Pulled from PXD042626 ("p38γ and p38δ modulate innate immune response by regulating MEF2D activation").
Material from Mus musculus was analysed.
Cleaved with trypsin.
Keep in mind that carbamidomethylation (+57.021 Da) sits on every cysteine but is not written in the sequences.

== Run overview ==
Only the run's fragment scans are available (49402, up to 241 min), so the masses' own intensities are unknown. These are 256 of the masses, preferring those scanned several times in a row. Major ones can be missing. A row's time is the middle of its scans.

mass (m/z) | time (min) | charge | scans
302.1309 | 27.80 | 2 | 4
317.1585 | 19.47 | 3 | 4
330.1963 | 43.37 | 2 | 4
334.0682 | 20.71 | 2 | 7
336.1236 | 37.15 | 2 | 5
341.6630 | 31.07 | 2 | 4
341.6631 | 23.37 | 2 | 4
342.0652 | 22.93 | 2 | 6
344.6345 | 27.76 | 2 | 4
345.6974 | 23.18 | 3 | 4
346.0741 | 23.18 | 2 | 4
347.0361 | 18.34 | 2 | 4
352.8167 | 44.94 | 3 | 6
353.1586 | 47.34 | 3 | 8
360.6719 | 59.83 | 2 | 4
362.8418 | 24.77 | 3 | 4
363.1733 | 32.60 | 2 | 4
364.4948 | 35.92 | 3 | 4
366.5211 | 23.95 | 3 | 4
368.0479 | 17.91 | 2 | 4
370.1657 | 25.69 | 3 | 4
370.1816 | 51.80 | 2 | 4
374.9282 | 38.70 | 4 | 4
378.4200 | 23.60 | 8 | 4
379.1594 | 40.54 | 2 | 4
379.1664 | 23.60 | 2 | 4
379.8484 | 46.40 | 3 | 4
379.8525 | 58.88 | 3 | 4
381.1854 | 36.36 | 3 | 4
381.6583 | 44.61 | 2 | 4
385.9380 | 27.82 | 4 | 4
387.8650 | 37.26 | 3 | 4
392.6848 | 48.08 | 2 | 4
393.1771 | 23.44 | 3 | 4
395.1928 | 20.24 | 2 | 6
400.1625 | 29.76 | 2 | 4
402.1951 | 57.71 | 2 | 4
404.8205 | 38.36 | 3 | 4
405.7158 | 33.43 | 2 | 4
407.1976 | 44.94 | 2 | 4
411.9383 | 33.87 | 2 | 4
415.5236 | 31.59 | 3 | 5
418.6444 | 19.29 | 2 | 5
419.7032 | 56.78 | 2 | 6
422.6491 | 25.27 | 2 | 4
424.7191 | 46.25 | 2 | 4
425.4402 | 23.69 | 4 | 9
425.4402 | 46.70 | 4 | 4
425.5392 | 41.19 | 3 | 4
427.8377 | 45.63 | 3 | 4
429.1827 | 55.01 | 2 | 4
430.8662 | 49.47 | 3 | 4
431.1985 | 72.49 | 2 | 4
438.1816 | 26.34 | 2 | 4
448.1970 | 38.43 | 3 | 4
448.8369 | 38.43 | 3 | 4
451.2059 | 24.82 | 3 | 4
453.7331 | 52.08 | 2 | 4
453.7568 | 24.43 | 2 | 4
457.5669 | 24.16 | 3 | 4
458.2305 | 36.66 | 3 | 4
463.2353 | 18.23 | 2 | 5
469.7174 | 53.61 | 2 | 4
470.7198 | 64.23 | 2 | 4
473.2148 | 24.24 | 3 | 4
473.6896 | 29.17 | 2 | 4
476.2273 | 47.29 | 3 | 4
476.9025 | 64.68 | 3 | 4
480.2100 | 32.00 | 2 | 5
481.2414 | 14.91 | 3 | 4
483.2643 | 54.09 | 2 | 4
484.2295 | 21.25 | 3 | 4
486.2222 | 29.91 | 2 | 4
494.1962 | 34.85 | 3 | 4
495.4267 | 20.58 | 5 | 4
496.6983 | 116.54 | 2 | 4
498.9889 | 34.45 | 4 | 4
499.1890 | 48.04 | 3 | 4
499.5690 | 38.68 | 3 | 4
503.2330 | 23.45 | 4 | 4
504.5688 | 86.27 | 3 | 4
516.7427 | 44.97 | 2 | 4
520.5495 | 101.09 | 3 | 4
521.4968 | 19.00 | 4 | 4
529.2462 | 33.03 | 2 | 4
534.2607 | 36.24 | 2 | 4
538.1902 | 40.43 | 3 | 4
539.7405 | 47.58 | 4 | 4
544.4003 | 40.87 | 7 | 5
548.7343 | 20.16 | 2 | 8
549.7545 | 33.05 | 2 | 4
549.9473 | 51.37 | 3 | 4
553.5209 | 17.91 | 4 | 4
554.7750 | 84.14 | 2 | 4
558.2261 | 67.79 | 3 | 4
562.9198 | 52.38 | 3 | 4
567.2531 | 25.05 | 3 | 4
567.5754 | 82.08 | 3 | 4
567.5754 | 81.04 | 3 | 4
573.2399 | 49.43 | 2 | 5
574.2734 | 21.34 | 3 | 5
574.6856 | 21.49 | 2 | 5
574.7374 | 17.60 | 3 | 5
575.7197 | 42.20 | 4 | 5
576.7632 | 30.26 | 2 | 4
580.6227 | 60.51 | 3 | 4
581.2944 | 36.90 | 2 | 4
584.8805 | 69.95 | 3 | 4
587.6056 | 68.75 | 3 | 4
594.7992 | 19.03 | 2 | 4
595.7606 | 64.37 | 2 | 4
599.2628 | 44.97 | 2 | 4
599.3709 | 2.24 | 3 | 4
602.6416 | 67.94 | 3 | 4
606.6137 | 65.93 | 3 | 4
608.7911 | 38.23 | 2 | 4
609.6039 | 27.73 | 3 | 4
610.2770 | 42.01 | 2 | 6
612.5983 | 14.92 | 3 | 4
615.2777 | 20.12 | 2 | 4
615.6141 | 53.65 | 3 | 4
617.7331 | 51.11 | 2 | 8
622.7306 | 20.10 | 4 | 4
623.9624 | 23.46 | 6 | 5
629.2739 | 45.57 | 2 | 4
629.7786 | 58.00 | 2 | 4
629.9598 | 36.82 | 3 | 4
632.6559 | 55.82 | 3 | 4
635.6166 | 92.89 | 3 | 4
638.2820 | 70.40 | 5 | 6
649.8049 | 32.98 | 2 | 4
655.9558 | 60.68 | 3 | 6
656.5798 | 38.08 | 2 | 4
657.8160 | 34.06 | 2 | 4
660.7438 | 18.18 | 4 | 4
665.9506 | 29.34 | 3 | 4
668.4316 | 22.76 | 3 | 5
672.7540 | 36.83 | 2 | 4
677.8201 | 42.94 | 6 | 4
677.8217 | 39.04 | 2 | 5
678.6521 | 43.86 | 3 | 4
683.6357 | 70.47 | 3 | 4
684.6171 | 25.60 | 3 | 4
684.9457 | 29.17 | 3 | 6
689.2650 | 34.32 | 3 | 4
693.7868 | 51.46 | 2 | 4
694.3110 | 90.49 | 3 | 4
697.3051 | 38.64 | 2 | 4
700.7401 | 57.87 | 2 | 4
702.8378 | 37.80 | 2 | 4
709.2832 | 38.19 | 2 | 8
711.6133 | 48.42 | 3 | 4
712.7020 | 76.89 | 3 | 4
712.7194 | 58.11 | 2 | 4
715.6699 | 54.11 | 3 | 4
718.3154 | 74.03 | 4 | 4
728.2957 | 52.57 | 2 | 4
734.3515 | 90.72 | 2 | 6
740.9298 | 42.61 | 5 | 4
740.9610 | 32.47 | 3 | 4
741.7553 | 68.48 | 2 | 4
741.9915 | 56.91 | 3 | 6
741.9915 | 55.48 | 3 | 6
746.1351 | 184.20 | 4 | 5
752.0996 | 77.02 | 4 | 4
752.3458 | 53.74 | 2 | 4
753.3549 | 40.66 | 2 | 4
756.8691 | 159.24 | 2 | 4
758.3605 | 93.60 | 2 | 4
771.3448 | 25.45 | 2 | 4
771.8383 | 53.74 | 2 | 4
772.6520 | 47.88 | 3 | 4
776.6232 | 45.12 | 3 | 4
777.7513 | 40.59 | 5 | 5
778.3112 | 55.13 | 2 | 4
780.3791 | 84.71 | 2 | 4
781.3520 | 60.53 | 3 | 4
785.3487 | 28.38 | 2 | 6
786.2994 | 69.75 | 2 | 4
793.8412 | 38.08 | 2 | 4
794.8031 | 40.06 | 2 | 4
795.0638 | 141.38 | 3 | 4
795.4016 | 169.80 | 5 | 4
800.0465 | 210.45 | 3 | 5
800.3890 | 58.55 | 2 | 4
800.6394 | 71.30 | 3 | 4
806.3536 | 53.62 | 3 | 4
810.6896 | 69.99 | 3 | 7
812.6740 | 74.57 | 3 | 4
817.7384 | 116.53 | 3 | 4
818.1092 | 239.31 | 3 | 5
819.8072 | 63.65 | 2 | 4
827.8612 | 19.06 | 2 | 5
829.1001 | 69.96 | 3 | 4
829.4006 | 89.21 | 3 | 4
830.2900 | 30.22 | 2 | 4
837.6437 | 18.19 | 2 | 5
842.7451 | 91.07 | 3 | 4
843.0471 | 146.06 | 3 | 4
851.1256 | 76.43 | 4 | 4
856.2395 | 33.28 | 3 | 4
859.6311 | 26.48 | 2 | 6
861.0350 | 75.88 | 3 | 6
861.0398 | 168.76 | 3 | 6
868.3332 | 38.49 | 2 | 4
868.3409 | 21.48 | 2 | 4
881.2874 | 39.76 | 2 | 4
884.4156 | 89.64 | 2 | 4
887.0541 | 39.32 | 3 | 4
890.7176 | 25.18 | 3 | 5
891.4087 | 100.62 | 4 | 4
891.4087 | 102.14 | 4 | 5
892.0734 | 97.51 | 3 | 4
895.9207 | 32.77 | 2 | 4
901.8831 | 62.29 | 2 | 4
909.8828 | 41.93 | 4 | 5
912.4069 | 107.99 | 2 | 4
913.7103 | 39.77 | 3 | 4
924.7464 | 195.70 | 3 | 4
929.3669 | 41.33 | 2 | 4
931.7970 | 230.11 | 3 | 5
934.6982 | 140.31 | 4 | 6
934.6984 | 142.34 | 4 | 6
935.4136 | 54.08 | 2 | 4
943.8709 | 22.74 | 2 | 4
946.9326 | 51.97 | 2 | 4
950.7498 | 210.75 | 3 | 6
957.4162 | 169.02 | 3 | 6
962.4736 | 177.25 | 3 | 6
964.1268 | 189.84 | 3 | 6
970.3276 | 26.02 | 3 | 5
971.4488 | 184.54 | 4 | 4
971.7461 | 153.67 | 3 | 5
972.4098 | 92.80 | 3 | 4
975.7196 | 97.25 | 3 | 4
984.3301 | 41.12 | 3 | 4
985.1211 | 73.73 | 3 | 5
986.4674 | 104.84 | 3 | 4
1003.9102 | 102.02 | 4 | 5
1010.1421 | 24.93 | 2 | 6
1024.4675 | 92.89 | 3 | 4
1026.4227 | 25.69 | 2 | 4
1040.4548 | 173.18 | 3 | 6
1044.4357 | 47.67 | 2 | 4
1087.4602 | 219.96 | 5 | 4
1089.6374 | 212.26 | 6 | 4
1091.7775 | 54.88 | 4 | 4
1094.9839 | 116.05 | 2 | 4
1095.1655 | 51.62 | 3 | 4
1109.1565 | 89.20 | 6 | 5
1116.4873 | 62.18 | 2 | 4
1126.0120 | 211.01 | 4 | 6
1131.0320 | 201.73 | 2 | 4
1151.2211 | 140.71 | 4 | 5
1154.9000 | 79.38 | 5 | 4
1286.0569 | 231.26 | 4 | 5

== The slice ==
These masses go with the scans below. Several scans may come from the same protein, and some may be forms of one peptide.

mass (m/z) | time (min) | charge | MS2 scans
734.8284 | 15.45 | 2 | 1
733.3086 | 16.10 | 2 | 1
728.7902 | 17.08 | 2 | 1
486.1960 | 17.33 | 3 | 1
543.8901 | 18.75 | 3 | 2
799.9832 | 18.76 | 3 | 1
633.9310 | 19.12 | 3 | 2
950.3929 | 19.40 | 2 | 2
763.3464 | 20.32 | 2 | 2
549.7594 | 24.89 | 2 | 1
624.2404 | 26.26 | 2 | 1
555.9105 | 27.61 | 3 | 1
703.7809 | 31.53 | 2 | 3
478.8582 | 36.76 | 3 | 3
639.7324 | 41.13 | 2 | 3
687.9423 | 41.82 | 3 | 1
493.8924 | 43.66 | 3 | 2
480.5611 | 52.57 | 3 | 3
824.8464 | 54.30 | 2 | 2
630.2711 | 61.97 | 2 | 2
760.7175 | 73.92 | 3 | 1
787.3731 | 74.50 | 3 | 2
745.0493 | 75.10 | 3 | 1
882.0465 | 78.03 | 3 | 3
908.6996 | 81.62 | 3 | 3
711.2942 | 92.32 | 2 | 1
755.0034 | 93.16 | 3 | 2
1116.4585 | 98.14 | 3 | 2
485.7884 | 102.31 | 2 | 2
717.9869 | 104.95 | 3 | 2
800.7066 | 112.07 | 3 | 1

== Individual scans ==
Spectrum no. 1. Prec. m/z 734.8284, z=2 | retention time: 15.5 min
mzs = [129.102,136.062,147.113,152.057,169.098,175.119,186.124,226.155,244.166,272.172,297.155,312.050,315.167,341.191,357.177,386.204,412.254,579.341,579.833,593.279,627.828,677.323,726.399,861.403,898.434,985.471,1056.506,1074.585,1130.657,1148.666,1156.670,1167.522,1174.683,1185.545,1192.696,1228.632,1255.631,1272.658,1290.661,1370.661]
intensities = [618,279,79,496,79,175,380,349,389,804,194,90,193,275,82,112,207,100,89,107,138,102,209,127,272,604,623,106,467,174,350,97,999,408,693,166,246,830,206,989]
Potential peptides: {"GKEASGDAGEKS[Phospho]PR": "99%"}
Source protein: Nucleolar RNA helicase 2 (Ddx21, Q9JIK5)
What each peak is: [(169.098, "b2-NH3"), (175.119, "y1"), (186.124, "b2"), (272.172, "y2"), (297.155, "b3-H2O"), (315.167, "b3"), (341.191, "y3-H3PO4"), (386.204, "b4"), (593.279, "y12-H3PO4(2+)"), (898.434, "y9-H3PO4"), (985.471, "y10-H3PO4"), (1056.506, "y11-H3PO4"), (1185.545, "y12-H3PO4")]

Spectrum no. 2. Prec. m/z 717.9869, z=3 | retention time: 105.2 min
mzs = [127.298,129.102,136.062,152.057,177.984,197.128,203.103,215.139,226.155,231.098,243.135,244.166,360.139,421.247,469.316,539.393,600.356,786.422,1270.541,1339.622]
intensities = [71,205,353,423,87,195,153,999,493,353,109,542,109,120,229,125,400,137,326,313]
Potential peptides: {"EIITEEPS[Phospho]EEEADMPKPK": "70%", "EIIT[Phospho]EEPSEEEADMPKPK": "20%"}
The doubt is over which residue is modified.
Source protein: Nucleolar RNA helicase 2 (Ddx21, Q9JIK5)
What each peak is (first sequence): [(129.102, "y1-H2O"), (203.103, "int TE-CO"), (215.139, "a2"), (226.155, "y2-H2O"), (231.098, "int TE"), (243.135, "b2"), (244.166, "y2"), (360.139, "int TEE"), (469.316, "y4"), (600.356, "y5"), (786.422, "y7"), (1339.622, "y12-H3PO4")]

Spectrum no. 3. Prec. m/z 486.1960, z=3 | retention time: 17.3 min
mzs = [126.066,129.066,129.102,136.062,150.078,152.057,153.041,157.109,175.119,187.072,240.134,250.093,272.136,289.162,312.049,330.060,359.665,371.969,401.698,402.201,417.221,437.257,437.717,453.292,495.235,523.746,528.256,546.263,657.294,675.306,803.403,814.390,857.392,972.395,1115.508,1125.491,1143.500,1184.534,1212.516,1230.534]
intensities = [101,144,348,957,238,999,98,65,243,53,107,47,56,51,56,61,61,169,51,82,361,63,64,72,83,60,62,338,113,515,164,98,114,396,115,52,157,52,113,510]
Potential peptides: {"GADS[Phospho]GGEKEEGANR": "99%"}
Source protein: Protein PBDC1 (Pbdc1, Q9D0B6)
What each peak is: [(129.066, "b2"), (157.109, "y1-H2O"), (175.119, "y1"), (272.136, "y2-NH3"), (289.162, "y2"), (402.201, "y7(2+)"), (417.221, "y4"), (495.235, "y9(2+)"), (523.746, "y10(2+)"), (528.256, "y5-H2O"), (546.263, "y5"), (657.294, "y6-H2O"), (675.306, "y6"), (803.403, "y7"), (1115.508, "y11-H3PO4"), (1230.534, "y12-H3PO4")]

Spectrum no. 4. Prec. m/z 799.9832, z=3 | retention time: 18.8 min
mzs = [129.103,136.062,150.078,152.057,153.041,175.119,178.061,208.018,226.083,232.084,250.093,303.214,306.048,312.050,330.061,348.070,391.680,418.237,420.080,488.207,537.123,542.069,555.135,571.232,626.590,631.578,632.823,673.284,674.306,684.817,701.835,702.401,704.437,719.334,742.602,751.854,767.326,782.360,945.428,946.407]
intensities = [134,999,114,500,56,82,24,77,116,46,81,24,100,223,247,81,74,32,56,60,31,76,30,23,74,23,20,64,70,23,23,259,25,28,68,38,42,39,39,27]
Potential peptides: {"SREDQGHSEDSGS[Phospho]PEEGDDRK selected as M+1": "65%", "SREDQGHSEDS[Phospho]GSPEEGDDRK selected as M+1": "20%", "other": "15%"}
The doubt is over which residue is modified.
Source protein: Rho GTPase-activating protein 30 (Arhgap30, Q640N3)
What each peak is (first sequence): [(129.103, "y1-H2O"), (303.214, "y2"), (418.237, "y3"), (488.207, "b4"), (571.232, "b10(2+)"), (673.284, "b6"), (719.334, "y6"), (945.428, "y8")]

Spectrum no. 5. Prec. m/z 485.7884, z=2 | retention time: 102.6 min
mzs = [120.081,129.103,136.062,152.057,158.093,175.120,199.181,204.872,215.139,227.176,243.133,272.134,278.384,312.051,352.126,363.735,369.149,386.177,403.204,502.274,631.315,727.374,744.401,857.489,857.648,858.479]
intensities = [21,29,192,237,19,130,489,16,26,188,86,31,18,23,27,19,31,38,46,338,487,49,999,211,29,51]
Potential peptides: {"ILLEVNNR": "99%"}
Source protein: Actin-related protein 2/3 complex subunit 2 (Arpc2, Q9CVB6)
What each peak is: [(158.093, "y1-NH3"), (175.120, "y1"), (199.181, "a2"), (215.139, "int LE-CO"), (227.176, "b2"), (243.133, "int LE"), (272.134, "y2-NH3"), (386.177, "y3-NH3"), (403.204, "y3"), (502.274, "y4"), (631.315, "y5"), (727.374, "y6-NH3"), (744.401, "y6"), (857.489, "y7")]

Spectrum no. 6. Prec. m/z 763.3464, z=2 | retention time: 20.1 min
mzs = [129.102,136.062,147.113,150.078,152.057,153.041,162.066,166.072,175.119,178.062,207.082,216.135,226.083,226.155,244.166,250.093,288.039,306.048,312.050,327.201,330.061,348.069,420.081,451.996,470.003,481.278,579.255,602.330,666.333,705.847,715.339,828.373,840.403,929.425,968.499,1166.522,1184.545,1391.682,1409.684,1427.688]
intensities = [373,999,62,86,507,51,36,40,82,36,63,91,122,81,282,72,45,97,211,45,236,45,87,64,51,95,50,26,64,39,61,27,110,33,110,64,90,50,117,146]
Potential peptides: {"EDSKKEETPGT[Phospho]PK": "98%"}
Source protein: Translocation protein SEC62 (Sec62, Q8BU14)
What each peak is: [(129.102, "y1-H2O"), (147.113, "y1"), (226.155, "y2-H2O"), (244.166, "y2"), (327.201, "y3-H3PO4"), (481.278, "y5-H3PO4"), (579.255, "y5"), (828.373, "b7-H2O"), (840.403, "y8-H3PO4"), (929.425, "b8-H2O"), (968.499, "y9-H3PO4"), (1184.545, "b11-H3PO4")]

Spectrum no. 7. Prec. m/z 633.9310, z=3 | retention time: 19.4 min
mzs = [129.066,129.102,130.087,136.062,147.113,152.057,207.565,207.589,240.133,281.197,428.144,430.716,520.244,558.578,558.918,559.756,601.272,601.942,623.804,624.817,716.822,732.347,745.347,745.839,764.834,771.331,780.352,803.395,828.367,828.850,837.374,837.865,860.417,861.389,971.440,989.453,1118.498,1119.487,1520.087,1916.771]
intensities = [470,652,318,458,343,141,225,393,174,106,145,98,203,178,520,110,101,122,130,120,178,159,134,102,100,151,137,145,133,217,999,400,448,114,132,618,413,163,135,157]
Against scan 3, this peptide measures about 443.20 Da heavier. Recurring here: scan 3's b2. Shifted by that mass, divided by the ion's charge: scan 3's y4 to 860.417 (y8 here), y5 to 989.453 (y9 here), y6 to 1118.498 (y10 here), y7(2+) to 623.804 (y11(2+) here), y10(2+) to 745.347 (y14(2+) here).
Potential peptides: {"GADS[Phospho]GGEKEEGANREGEK": "99%"}
Source protein: Protein PBDC1 (Pbdc1, Q9D0B6)
What each peak is: [(129.066, "b2"), (129.102, "y1-H2O"), (130.087, "y1-NH3"), (147.113, "y1"), (430.716, "y8(2+)"), (559.756, "y10(2+)"), (601.272, "precursor-H3PO4(3+)"), (623.804, "y11(2+)"), (745.347, "y14(2+)"), (803.395, "y7"), (828.850, "y15(2+)"), (837.374, "y16-H3PO4(2+)"), (860.417, "y8"), (971.440, "y9-H2O"), (989.453, "y9"), (1118.498, "y10")]

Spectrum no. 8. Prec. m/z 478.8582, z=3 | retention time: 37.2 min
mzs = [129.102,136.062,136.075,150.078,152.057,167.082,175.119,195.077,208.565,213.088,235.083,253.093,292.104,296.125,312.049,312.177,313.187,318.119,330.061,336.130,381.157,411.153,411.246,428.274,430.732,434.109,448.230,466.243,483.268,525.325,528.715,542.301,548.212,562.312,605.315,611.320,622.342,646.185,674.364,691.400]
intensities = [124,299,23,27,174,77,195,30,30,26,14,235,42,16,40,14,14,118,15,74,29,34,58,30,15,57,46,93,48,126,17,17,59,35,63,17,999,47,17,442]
Potential peptides: {"HDT[Phospho]PDPS[Phospho]PPRR": "99%"}
Source protein: BUD13 homolog (Bud13, Q8R149)
What each peak is: [(175.119, "y1"), (235.083, "b2-H2O"), (253.093, "b2"), (336.130, "b3-H3PO4"), (411.246, "y3-NH3"), (428.274, "y3"), (434.109, "b3"), (525.325, "y4"), (548.212, "b5-H3PO4"), (646.185, "b5"), (691.400, "y6-H3PO4")]

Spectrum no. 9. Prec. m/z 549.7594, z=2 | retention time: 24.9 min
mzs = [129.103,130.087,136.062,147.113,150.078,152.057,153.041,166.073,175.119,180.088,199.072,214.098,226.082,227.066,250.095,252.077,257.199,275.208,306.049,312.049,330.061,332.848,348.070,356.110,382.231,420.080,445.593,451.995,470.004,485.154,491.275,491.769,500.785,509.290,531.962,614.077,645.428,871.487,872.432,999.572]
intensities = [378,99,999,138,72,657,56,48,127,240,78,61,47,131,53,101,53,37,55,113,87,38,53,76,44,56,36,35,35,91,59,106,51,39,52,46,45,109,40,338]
Potential peptides: {"[Acetyl]-S[Phospho]DEEIKKK": "90%"}
Source protein: BRCA1-associated protein (Brap, Q99MP8)
What each peak is: [(129.103, "y1-H2O"), (130.087, "y1-NH3"), (147.113, "y1"), (227.066, "b2-H3PO4"), (257.199, "y2-H2O"), (275.208, "y2"), (356.110, "b3-H3PO4"), (485.154, "b4-H3PO4"), (645.428, "y5"), (871.487, "y7-H2O")]

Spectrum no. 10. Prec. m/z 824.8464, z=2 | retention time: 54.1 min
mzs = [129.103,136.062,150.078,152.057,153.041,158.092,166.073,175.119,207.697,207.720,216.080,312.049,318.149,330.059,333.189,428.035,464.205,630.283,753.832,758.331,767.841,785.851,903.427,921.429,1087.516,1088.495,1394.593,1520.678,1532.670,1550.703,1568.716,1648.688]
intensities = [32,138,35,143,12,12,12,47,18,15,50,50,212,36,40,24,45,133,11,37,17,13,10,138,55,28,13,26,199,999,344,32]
Potential peptides: {"RFCPS[Phospho]PSTSSEGTR": "90%"}
Source protein: Deoxycytidine kinase (Dck, P43346)
What each peak is: [(158.092, "y1-NH3"), (175.119, "y1"), (333.189, "y3"), (464.205, "b3"), (630.283, "b5-H3PO4"), (903.427, "y9-H2O"), (921.429, "y9"), (1087.516, "y11-H3PO4"), (1394.593, "y13-H3PO4"), (1648.688, "precursor")]

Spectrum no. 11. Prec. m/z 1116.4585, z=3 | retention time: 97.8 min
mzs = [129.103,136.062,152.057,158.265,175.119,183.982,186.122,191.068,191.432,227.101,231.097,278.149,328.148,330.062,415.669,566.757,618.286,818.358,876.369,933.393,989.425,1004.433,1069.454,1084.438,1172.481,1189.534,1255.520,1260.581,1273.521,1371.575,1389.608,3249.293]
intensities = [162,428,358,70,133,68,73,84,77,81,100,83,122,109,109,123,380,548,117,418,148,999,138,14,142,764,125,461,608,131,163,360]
Potential peptides: {"STS[Phospho]DNREEAEATPETEMEAGKADAEGGEAER": "25%", "STSDNREEAEAT[Phospho]PETEMEAGKADAEGGEAER": "20%", "S[Phospho]TSDNREEAEATPETEMEAGKADAEGGEAER": "20%", "ST[Phospho]SDNREEAEATPETEMEAGKADAEGGEAER": "15%", "other": "20%"}
The doubt is over which residue is modified.
Source protein: Rho GTPase-activating protein 30 (Arhgap30, Q640N3)
What each peak is (first sequence): [(175.119, "y1"), (186.122, "int GK"), (227.101, "int PE"), (231.097, "int ET"), (328.148, "int TPE"), (566.757, "y11(2+)"), (618.286, "y6"), (818.358, "y8"), (933.393, "y9"), (1004.433, "y10"), (1172.481, "b21(2+)"), (1189.534, "y12"), (1260.581, "y13"), (1273.521, "b12-H3PO4"), (1389.608, "y14")]

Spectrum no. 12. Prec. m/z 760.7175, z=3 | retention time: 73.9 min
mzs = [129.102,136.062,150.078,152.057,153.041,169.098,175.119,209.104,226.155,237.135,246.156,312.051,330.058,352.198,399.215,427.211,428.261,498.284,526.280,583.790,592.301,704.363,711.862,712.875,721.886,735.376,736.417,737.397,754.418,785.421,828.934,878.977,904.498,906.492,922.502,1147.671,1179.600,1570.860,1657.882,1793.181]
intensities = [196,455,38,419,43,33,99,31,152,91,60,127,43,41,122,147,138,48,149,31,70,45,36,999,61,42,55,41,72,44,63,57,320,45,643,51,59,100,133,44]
Potential peptides: {"FAAHVSPAQGS[Phospho]PKPAPAASPGVR": "85%", "FAAHVS[Phospho]PAQGSPKPAPAASPGVR": "5%"}
The doubt is over which residue is modified.
Source protein: Transcription factor EB (Tfeb, Q9R210)
What each peak is (first sequence): [(175.119, "y1"), (399.215, "a4"), (427.211, "b4"), (428.261, "y4"), (498.284, "a5"), (526.280, "b5"), (736.417, "y8-H2O"), (737.397, "y8-NH3"), (754.418, "y8"), (785.421, "y17-H3PO4(2+)"), (828.934, "y18-H3PO4(2+)"), (904.498, "y10-H2O"), (922.502, "y10"), (1147.671, "y12")]

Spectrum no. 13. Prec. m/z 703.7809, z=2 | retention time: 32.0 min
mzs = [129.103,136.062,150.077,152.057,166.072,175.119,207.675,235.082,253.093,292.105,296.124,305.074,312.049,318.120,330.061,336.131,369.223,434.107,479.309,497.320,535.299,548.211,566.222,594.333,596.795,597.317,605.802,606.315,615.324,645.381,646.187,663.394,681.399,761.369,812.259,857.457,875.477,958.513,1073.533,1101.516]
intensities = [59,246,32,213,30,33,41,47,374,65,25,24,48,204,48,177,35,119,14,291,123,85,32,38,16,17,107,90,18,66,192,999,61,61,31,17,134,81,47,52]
Potential peptides: {"HDT[Phospho]PDPS[Phospho]PPRK": "90%"}
Source protein: BUD13 homolog (Bud13, Q8R149)
What each peak is: [(129.103, "y1-H2O"), (235.082, "b2-H2O"), (253.093, "b2"), (336.131, "b3-H3PO4"), (434.107, "b3"), (479.309, "y4-H2O"), (497.320, "y4"), (548.211, "b5-H3PO4"), (646.187, "b5"), (663.394, "y6-H3PO4"), (761.369, "y6"), (812.259, "b7-H3PO4"), (875.477, "y8-H3PO4")]

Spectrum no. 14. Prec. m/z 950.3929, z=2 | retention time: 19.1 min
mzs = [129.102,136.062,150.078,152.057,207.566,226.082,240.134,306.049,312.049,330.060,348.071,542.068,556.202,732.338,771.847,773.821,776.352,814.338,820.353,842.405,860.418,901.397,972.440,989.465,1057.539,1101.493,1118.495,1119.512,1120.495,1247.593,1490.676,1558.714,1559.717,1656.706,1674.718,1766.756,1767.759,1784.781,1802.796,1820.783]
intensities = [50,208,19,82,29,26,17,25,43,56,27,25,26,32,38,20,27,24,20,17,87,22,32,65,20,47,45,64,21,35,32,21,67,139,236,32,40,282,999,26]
Same neutral mass as scan 7, in a different charge state and at about the same time. Shared peaks include that scan's y8, y9 and y10.
Potential peptides: {"GADS[Phospho]GGEKEEGANREGEK": "90%"}
Source protein: Protein PBDC1 (Pbdc1, Q9D0B6)
What each peak is: [(129.102, "y1-H2O"), (226.082, "b3-H2O"), (556.202, "b7-H3PO4"), (842.405, "y8-H2O"), (860.418, "y8"), (901.397, "precursor-H3PO4(2+)"), (972.440, "y9-NH3"), (989.465, "y9"), (1101.493, "y10-NH3"), (1118.495, "y10"), (1558.714, "y15-H3PO4"), (1656.706, "y15")]

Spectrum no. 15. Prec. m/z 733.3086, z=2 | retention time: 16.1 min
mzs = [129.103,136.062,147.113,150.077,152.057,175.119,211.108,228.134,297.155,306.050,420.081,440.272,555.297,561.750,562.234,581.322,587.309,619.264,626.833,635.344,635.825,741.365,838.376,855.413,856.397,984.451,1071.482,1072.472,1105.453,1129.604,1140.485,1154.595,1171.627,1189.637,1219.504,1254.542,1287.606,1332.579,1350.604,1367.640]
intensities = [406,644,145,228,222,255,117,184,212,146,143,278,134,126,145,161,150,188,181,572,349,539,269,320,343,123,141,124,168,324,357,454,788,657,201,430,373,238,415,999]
Potential peptides: {"LNS[Phospho]SENGEDRHK": "98%"}
Source protein: Arginine/serine-rich coiled-coil protein 2 (Rsrc2, S4R2L4)
What each peak is: [(129.103, "y1-H2O"), (147.113, "y1"), (211.108, "b2-NH3"), (228.134, "b2"), (297.155, "b3-H3PO4"), (440.272, "y3"), (555.297, "y4"), (741.365, "y6"), (838.376, "y7-NH3"), (855.413, "y7"), (984.451, "y8"), (1071.482, "y9"), (1254.542, "y11-H3PO4")]

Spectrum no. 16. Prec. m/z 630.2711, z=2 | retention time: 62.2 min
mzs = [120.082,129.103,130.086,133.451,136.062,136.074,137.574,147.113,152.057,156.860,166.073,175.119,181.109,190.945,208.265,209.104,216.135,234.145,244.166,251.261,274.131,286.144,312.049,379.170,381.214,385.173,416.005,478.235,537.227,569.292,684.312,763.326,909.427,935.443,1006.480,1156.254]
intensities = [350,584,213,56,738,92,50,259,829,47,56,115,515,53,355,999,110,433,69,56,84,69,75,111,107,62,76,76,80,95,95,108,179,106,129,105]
Potential peptides: {"HATS[Phospho]VDTSFSK": "60%", "HAT[Phospho]SVDTSFSK": "35%"}
The doubt is over which residue is modified.
Source protein: Dedicator of cytokinesis protein 10 (Dock10, Q8BZN6)
What each peak is (first sequence): [(120.082, "immonium F"), (129.103, "y1-H2O"), (130.086, "y1-NH3"), (147.113, "y1"), (181.109, "a2"), (209.104, "b2"), (216.135, "y2-H2O"), (234.145, "y2"), (379.170, "b4-H3PO4"), (381.214, "y3"), (478.235, "b5-H3PO4"), (569.292, "y5"), (684.312, "y6")]

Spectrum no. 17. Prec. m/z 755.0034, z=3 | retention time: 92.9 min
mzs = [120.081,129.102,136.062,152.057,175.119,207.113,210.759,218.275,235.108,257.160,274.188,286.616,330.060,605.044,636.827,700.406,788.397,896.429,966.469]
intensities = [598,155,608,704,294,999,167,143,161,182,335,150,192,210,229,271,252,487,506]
Potential peptides: {"SFS[Phospho]ASQSTDREEASPVTEVR": "40%", "SFSAS[Phospho]QSTDREEASPVTEVR": "30%", "SFSASQSTDREEAS[Phospho]PVTEVR": "10%", "other": "20%"}
The doubt is over which residue is modified.
Source protein: Zinc finger and BTB domain containing 21 (Zbtb21, E9Q444), if the peptide is right
What each peak is (first sequence): [(120.081, "immonium F"), (175.119, "y1"), (207.113, "a2"), (235.108, "b2"), (257.160, "y2-NH3"), (274.188, "y2"), (636.827, "y11(2+)"), (700.406, "y6"), (788.397, "y14(2+)")]

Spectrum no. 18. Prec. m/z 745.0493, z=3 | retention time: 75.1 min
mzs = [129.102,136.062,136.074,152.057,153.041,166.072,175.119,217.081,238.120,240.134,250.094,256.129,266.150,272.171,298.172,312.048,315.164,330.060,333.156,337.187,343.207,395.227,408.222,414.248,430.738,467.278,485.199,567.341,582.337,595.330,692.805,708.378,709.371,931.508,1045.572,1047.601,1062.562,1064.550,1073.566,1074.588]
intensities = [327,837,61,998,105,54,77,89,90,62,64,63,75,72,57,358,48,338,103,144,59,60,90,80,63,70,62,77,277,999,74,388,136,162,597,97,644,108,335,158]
Potential peptides: {"RAPAAQPPAAAAPSAVGS[Phospho]PAAAPR": "99%"}
Source protein: Coiled-coil-helix-coiled-coil-helix domain-containing protein 2 (Chchd2, Q9D1L0)
What each peak is: [(175.119, "y1"), (238.120, "int APS-H2O"), (240.134, "int APA"), (256.129, "int APS"), (266.150, "int PPA"), (272.171, "y2"), (298.172, "b6(2+)"), (337.187, "int PPAA"), (343.207, "y3"), (395.227, "b8(2+)"), (408.222, "int PPAAA"), (414.248, "y4"), (430.738, "b9(2+)"), (467.278, "b5"), (582.337, "y6"), (595.330, "b6"), (708.378, "y8-H3PO4"), (931.508, "b10"), (1062.562, "y12-H3PO4"), (1073.566, "b12")]

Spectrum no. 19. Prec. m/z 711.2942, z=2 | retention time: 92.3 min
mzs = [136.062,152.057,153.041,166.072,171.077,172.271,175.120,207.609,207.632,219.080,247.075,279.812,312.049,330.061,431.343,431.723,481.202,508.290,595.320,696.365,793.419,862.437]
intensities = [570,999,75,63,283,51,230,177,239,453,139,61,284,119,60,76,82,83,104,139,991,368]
Potential peptides: {"DMSQS[Phospho]PTSSFVR": "99%"}
Source protein: Dedicator of cytokinesis protein 10 (Dock10, Q8BZN6)
What each peak is: [(175.120, "y1"), (219.080, "a2"), (247.075, "b2"), (431.723, "y8-H3PO4(2+)"), (508.290, "y4"), (595.320, "y5"), (696.365, "y6"), (793.419, "y7"), (862.437, "y8-H3PO4")]

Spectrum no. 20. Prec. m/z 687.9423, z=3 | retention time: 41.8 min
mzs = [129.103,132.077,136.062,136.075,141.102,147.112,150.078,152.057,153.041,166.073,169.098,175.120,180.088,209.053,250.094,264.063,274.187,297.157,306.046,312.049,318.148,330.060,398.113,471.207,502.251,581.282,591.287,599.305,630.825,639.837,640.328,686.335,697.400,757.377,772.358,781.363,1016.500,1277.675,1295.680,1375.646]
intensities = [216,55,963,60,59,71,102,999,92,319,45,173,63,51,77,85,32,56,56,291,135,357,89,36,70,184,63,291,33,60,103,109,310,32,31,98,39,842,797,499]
Potential peptides: {"KS[Phospho]SQDSDT[Phospho]PAQASPPEEK": "30%", "KSS[Phospho]QDSDT[Phospho]PAQASPPEEK": "25%", "KSSQDS[Phospho]DT[Phospho]PAQASPPEEK": "25%", "other": "20%"}
The doubt is over which residue is modified.
Source protein: Rho GTPase-activating protein 27 (Arhgap27, A2AB59), if the peptide is right
What each peak is (first sequence): [(129.103, "y1-H2O"), (147.112, "y1"), (502.251, "y4"), (599.305, "y5"), (686.335, "y6"), (757.377, "y7")]

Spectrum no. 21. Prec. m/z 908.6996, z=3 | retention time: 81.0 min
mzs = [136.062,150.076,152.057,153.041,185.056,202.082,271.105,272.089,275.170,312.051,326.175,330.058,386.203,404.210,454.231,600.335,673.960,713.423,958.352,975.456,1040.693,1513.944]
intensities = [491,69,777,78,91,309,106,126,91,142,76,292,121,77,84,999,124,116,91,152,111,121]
Potential peptides: none found

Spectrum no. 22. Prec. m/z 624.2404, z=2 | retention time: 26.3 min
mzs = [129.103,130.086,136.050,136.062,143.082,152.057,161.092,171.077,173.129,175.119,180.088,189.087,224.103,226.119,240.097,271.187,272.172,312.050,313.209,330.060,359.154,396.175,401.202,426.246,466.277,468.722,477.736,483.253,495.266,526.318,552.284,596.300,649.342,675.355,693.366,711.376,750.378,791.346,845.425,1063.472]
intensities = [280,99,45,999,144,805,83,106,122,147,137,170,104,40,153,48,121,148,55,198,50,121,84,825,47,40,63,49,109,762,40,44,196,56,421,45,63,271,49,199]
Potential peptides: {"STST[Phospho]PTS[Phospho]PGPR": "60%", "STS[Phospho]TPTS[Phospho]PGPR": "30%"}
The doubt is over which residue is modified.
Source protein: Ataxin-2-like protein (Atxn2l, Q7TQH0)
What each peak is (first sequence): [(161.092, "a2"), (171.077, "b2-H2O"), (175.119, "y1"), (189.087, "b2"), (272.172, "y2"), (359.154, "b4-H3PO4"), (396.175, "y7(2+)"), (426.246, "y4"), (495.266, "y5-H3PO4"), (693.366, "y7-H3PO4"), (791.346, "y7")]

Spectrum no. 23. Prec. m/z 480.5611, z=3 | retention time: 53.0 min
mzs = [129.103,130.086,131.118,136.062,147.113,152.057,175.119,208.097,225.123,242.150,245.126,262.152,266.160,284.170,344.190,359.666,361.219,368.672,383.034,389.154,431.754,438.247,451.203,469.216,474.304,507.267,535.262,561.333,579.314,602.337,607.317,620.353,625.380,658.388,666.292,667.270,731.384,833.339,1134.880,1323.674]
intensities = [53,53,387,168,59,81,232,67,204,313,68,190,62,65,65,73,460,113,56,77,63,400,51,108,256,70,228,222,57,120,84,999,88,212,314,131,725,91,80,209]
Potential peptides: {"QGSGRES[Phospho]PSLVSR": "98%"}
Source protein: Ataxin-2-like protein (Atxn2l, Q7TQH0)
What each peak is: [(175.119, "y1"), (245.126, "a3"), (262.152, "y2"), (344.190, "y3-NH3"), (361.219, "y3"), (469.216, "b5-NH3"), (474.304, "y4"), (561.333, "y5"), (607.317, "y12-H3PO4(2+)"), (658.388, "y6")]

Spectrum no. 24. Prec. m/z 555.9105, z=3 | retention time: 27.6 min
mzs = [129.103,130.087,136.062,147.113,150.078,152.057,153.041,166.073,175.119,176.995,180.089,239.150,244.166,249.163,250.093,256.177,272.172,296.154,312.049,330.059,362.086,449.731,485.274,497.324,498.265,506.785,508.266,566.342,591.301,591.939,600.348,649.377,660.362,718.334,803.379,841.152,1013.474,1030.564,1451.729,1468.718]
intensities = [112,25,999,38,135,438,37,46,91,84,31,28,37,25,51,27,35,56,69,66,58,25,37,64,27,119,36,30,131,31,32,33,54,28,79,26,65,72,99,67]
Potential peptides: {"VRHDT[Phospho]PDTS[Phospho]PPRK": "90%", "VRHDT[Phospho]PDT[Phospho]SPPRK": "5%"}
The doubt is over which residue is modified.
Source protein: BUD13 homolog (Bud13, Q8R149)
What each peak is (first sequence): [(129.103, "y1-H2O"), (130.087, "y1-NH3"), (147.113, "y1"), (239.150, "b2-NH3"), (249.163, "y4(2+)"), (256.177, "b2"), (296.154, "b5-H3PO4(2+)"), (497.324, "y4"), (508.266, "b4"), (566.342, "y5-H3PO4"), (591.301, "b5-H3PO4"), (803.379, "b7-H3PO4")]

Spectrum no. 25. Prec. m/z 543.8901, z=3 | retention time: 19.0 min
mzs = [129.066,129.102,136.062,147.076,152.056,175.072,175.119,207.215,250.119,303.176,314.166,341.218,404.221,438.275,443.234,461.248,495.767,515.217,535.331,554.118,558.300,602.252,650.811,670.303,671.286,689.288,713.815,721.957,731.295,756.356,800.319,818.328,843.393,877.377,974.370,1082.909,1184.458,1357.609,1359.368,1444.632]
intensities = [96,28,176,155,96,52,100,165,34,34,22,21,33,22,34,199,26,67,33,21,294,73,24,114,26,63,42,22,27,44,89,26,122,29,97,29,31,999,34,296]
Potential peptides: {"SSGGREDSES[Phospho]PGTQR": "98%"}
Source protein: Jupiter microtubule associated homolog 1 (Jpt1, P97825)
What each peak is: [(147.076, "a2"), (175.072, "b2"), (175.119, "y1"), (303.176, "y2"), (314.166, "y6-H3PO4(2+)"), (404.221, "y3"), (443.234, "y4-H2O"), (461.248, "y4"), (558.300, "y5"), (671.286, "y11(2+)"), (689.288, "b7"), (756.356, "y7-H3PO4"), (843.393, "y8-H3PO4"), (974.370, "b10-H3PO4"), (1357.609, "y13-H3PO4"), (1444.632, "y14-H3PO4")]

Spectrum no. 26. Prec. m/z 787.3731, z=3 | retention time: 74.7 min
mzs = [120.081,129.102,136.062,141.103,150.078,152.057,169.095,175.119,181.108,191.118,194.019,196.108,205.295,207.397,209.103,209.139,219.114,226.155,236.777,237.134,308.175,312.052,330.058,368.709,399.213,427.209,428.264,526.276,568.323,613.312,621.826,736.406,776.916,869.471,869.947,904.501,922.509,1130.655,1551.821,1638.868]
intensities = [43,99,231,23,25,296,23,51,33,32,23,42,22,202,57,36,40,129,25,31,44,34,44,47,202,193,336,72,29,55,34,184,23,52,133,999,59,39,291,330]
Relative to scan 12, the neutral mass is about 79.97 Da heavier. Recurring here: scan 12's b4, b5, y1 and y4.
Potential peptides: {"FAAHVSPAQGS[Phospho]PKPAPAAS[Phospho]PGVR": "90%"}
Source protein: Transcription factor EB (Tfeb, Q9R210)
What each peak is: [(120.081, "immonium F"), (175.119, "y1"), (181.108, "int AH-CO"), (191.118, "a2"), (209.103, "int AH"), (209.139, "int HV-CO"), (219.114, "b2"), (226.155, "int PK"), (237.134, "int HV"), (308.175, "int AHV"), (368.709, "y8-H3PO4(2+)"), (399.213, "a4"), (427.209, "b4"), (428.264, "y4"), (526.276, "b5"), (568.323, "y6-H3PO4"), (613.312, "b6"), (736.406, "y8-H3PO4"), (904.501, "y10-H3PO4")]

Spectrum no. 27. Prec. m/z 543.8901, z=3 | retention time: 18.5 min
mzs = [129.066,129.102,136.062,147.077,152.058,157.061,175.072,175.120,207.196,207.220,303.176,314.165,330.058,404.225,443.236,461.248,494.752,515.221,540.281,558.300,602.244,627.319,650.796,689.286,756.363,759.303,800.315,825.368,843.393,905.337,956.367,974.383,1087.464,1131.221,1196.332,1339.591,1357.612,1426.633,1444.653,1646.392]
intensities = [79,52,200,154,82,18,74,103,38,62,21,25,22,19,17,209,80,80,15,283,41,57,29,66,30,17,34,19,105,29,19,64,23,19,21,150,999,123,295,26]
The same precursor as scan 25 and at about the same time. Shared peaks include scan 25's b2, b7, y1, y2, y3, y4 and y5.
Potential peptides: {"SSGGREDSES[Phospho]PGTQR": "99%"}
Source protein: Jupiter microtubule associated homolog 1 (Jpt1, P97825)
What each peak is: [(147.077, "a2"), (157.061, "b2-H2O"), (175.072, "b2"), (175.120, "y1"), (303.176, "y2"), (314.165, "y6-H3PO4(2+)"), (404.225, "y3"), (443.236, "y4-H2O"), (461.248, "y4"), (558.300, "y5"), (627.319, "y6-H3PO4"), (650.796, "y12-H3PO4(2+)"), (689.286, "b7"), (756.363, "y7-H3PO4"), (843.393, "y8-H3PO4"), (974.383, "b10-H3PO4"), (1087.464, "y10-H3PO4"), (1357.612, "y13-H3PO4"), (1444.653, "y14-H3PO4")]

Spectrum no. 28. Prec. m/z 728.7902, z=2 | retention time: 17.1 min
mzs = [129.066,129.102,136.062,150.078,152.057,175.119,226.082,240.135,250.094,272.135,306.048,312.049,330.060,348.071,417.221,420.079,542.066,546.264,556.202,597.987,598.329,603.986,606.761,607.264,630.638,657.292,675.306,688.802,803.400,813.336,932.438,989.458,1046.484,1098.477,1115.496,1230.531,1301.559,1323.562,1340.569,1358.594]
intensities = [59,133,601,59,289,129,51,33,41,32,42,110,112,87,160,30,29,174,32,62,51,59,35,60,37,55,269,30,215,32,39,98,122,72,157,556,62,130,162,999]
The same neutral mass as scan 3, in a different charge state and at about the same time. Recurring here: scan 3's b2, y1, y4, y5, y6 and y7.
Potential peptides: {"GADS[Phospho]GGEKEEGANR": "99%"}
Source protein: Protein PBDC1 (Pbdc1, Q9D0B6)
What each peak is: [(129.066, "b2"), (175.119, "y1"), (226.082, "b3-H2O"), (272.135, "y2-NH3"), (417.221, "y4"), (546.264, "y5"), (556.202, "b7-H3PO4"), (657.292, "y6-H2O"), (675.306, "y6"), (803.400, "y7"), (813.336, "b9-H3PO4"), (932.438, "y8"), (989.458, "y9"), (1046.484, "y10"), (1115.496, "y11-H3PO4"), (1230.531, "y12-H3PO4"), (1301.559, "y13-H3PO4")]

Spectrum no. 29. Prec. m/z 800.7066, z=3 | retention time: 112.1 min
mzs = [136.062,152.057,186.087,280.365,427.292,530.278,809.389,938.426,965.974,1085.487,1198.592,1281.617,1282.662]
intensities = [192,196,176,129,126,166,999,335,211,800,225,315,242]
Potential peptides: {"GQTTGKGPPQS[Phospho]PVFEGVYNNSR": "45%", "GQT[Phospho]TGKGPPQSPVFEGVYNNSR": "5%", "GQTT[Phospho]GKGPPQSPVFEGVYNNSR": "5%", "other": "45%"}
The doubt is over which residue is modified.
Source protein: Ataxin-2-like protein (Atxn2l, Q7TQH0), if the peptide is right
What each peak is (first sequence): [(186.087, "b2"), (809.389, "y7"), (938.426, "y8"), (1085.487, "y9"), (1281.617, "y11")]

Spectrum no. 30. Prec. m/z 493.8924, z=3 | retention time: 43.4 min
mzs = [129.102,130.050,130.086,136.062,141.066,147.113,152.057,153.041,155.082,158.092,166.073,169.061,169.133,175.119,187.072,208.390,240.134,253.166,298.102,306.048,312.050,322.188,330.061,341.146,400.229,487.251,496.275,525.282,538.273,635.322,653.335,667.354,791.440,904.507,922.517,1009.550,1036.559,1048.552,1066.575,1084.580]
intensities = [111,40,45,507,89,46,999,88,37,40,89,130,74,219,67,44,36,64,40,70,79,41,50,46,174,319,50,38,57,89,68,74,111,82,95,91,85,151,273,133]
Potential peptides: {"EGEGSLRPSS[Phospho]PQR": "80%", "EGEGSLRPS[Phospho]SPQR": "15%"}
The doubt is over which residue is modified.
Source protein: Probable ATP-dependent RNA helicase DDX59 (Ddx59, Q9DBN9)
What each peak is (first sequence): [(158.092, "y1-NH3"), (169.061, "b2-H2O"), (175.119, "y1"), (187.072, "b2"), (298.102, "b3-H2O"), (400.229, "y3"), (653.335, "y6-H3PO4"), (922.517, "y8-H3PO4"), (1009.550, "y9-H3PO4"), (1066.575, "y10-H3PO4")]

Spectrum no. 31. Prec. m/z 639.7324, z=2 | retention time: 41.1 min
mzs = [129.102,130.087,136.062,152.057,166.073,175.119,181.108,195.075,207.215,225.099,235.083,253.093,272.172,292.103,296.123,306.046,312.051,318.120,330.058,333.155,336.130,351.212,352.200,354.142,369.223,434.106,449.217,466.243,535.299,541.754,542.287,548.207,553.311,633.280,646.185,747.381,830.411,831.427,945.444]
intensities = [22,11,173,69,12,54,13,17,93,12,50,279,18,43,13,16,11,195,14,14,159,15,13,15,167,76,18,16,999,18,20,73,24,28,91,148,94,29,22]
Against scan 13, the neutral mass is about 128.10 Da lighter. Shared peaks include that scan's b2, b3 and b5. Moved by the same mass: scan 13's y4 to 369.223 (y3 here), y6 to 633.280 (y5 here).
Potential peptides: {"HDT[Phospho]PDPS[Phospho]PPR": "99%"}
Source protein: BUD13 homolog (Bud13, Q8R149)
What each peak is: [(175.119, "y1"), (225.099, "a2"), (235.083, "b2-H2O"), (253.093, "b2"), (272.172, "y2"), (336.130, "b3-H3PO4"), (351.212, "y3-H2O"), (352.200, "y3-NH3"), (369.223, "y3"), (434.106, "b3"), (535.299, "y5-H3PO4"), (548.207, "b5-H3PO4"), (633.280, "y5"), (646.185, "b5"), (747.381, "y7-H3PO4")]

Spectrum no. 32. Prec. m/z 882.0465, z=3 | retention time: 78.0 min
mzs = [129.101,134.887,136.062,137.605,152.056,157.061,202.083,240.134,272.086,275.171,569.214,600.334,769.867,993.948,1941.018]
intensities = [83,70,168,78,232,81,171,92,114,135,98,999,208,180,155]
Potential peptides: {"SNSSDAPGEESSS[Phospho]ETEKEIPVEQK": "10%", "SNSSDAPGEES[Phospho]SSETEKEIPVEQK": "10%", "SNSSDAPGEESS[Phospho]SETEKEIPVEQK": "10%", "SNSS[Phospho]DAPGEESSSETEKEIPVEQK": "10%", "other": "60%"}
The doubt is over which residue is modified.
Source protein: Nucleolar RNA helicase 2 (Ddx21, Q9JIK5), if the peptide is right
What each peak is (first sequence): [(129.101, "y1-H2O"), (202.083, "b2"), (272.086, "b3-NH3"), (275.171, "y2"), (600.334, "y5")]

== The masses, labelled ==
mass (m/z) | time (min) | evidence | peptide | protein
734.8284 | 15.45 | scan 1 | GKEASGDAGEKS[Phospho]PR | Ddx21
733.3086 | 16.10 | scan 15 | LNS[Phospho]SENGEDRHK | Rsrc2
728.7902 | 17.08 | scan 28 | GADS[Phospho]GGEKEEGANR | Pbdc1
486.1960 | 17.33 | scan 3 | GADS[Phospho]GGEKEEGANR | Pbdc1
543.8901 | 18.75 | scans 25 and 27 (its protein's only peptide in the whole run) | SSGGREDSES[Phospho]PGTQR | Jpt1 (rests on one peptide)
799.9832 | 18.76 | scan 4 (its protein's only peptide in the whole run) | SREDQGHSEDSGS[Phospho]PEEGDDRK selected as M+1 (site uncertain) | Arhgap30 (rests on one peptide)
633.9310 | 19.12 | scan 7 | GADS[Phospho]GGEKEEGANREGEK | Pbdc1
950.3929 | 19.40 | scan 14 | GADS[Phospho]GGEKEEGANREGEK | Pbdc1
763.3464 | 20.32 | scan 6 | EDSKKEETPGT[Phospho]PK | Sec62
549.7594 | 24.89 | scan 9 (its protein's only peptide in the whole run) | [Acetyl]-S[Phospho]DEEIKKK | Brap (rests on one peptide)
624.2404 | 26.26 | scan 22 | STST[Phospho]PTS[Phospho]PGPR (site uncertain) | Atxn2l
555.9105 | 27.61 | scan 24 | VRHDT[Phospho]PDTS[Phospho]PPRK (site uncertain) | Bud13
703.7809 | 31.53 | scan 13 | HDT[Phospho]PDPS[Phospho]PPRK | Bud13
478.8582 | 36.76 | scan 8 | HDT[Phospho]PDPS[Phospho]PPRR | Bud13
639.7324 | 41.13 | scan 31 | HDT[Phospho]PDPS[Phospho]PPR | Bud13
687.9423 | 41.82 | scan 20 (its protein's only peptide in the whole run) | KS[Phospho]SQDSDT[Phospho]PAQASPPEEK (only a guess) | Arhgap27, if the peptide is right (rests on one peptide)
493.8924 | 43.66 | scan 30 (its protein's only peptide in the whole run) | EGEGSLRPSS[Phospho]PQR (site uncertain) | Ddx59 (rests on one peptide)
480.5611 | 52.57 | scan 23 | QGSGRES[Phospho]PSLVSR | Atxn2l
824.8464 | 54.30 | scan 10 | RFCPS[Phospho]PSTSSEGTR | Dck
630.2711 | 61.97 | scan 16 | HATS[Phospho]VDTSFSK (site uncertain) | Dock10
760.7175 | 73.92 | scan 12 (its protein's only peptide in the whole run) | FAAHVSPAQGS[Phospho]PKPAPAASPGVR (site uncertain) | Tfeb (rests on one peptide)
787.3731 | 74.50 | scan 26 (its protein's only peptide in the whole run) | FAAHVSPAQGS[Phospho]PKPAPAAS[Phospho]PGVR | Tfeb (rests on one peptide)
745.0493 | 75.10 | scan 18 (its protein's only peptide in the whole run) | RAPAAQPPAAAAPSAVGS[Phospho]PAAAPR | Chchd2 (rests on one peptide)
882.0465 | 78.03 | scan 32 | SNSSDAPGEESSS[Phospho]ETEKEIPVEQK (only a guess) | Ddx21, if the peptide is right
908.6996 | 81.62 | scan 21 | not assigned | -
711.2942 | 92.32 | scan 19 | DMSQS[Phospho]PTSSFVR | Dock10
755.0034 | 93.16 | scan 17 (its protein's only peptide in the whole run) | SFS[Phospho]ASQSTDREEASPVTEVR (only a guess) | Zbtb21, if the peptide is right (rests on one peptide)
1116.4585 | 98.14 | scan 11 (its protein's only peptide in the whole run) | STS[Phospho]DNREEAEATPETEMEAGKADAEGGEAER (site uncertain) | Arhgap30 (rests on one peptide)
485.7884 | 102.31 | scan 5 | ILLEVNNR | Arpc2
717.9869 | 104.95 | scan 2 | EIITEEPS[Phospho]EEEADMPKPK (site uncertain) | Ddx21
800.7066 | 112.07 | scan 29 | GQTTGKGPPQS[Phospho]PVFEGVYNNSR (only a guess) | Atxn2l, if the peptide is right

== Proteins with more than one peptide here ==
- Scans 1 and 2: 2 peptides of Nucleolar RNA helicase 2 (Ddx21, Q9JIK5). These scans cover residues 111-128 and 207-220 of its 851 residues. Scan 32 may belong here too.
- Scans 3, 7, 14 and 28: 2 peptides of Protein PBDC1 (Pbdc1, Q9D0B6). These scans cover residues 181-198 of its 198 residues.
- Scans 4 and 11: 2 peptides of Rho GTPase-activating protein 30 (Arhgap30, Q640N3). These scans cover residues 669-699 and 812-832 of its 1101 residues.
- Scans 8, 13, 24 and 31: 4 peptides of BUD13 homolog (Bud13, Q8R149). These scans cover residues 127-139, 142-152 and 181-191 of its 637 residues.
- Scans 16 and 19: 2 peptides of Dedicator of cytokinesis protein 10 (Dock10, Q8BZN6). These scans cover residues 873-884 and 1254-1264 of its 2187 residues.
- Scans 22 and 23: 2 peptides of Ataxin-2-like protein (Atxn2l, Q7TQH0). These scans cover residues 331-343 and 681-691 of its 1049 residues. Scan 29 may belong here too.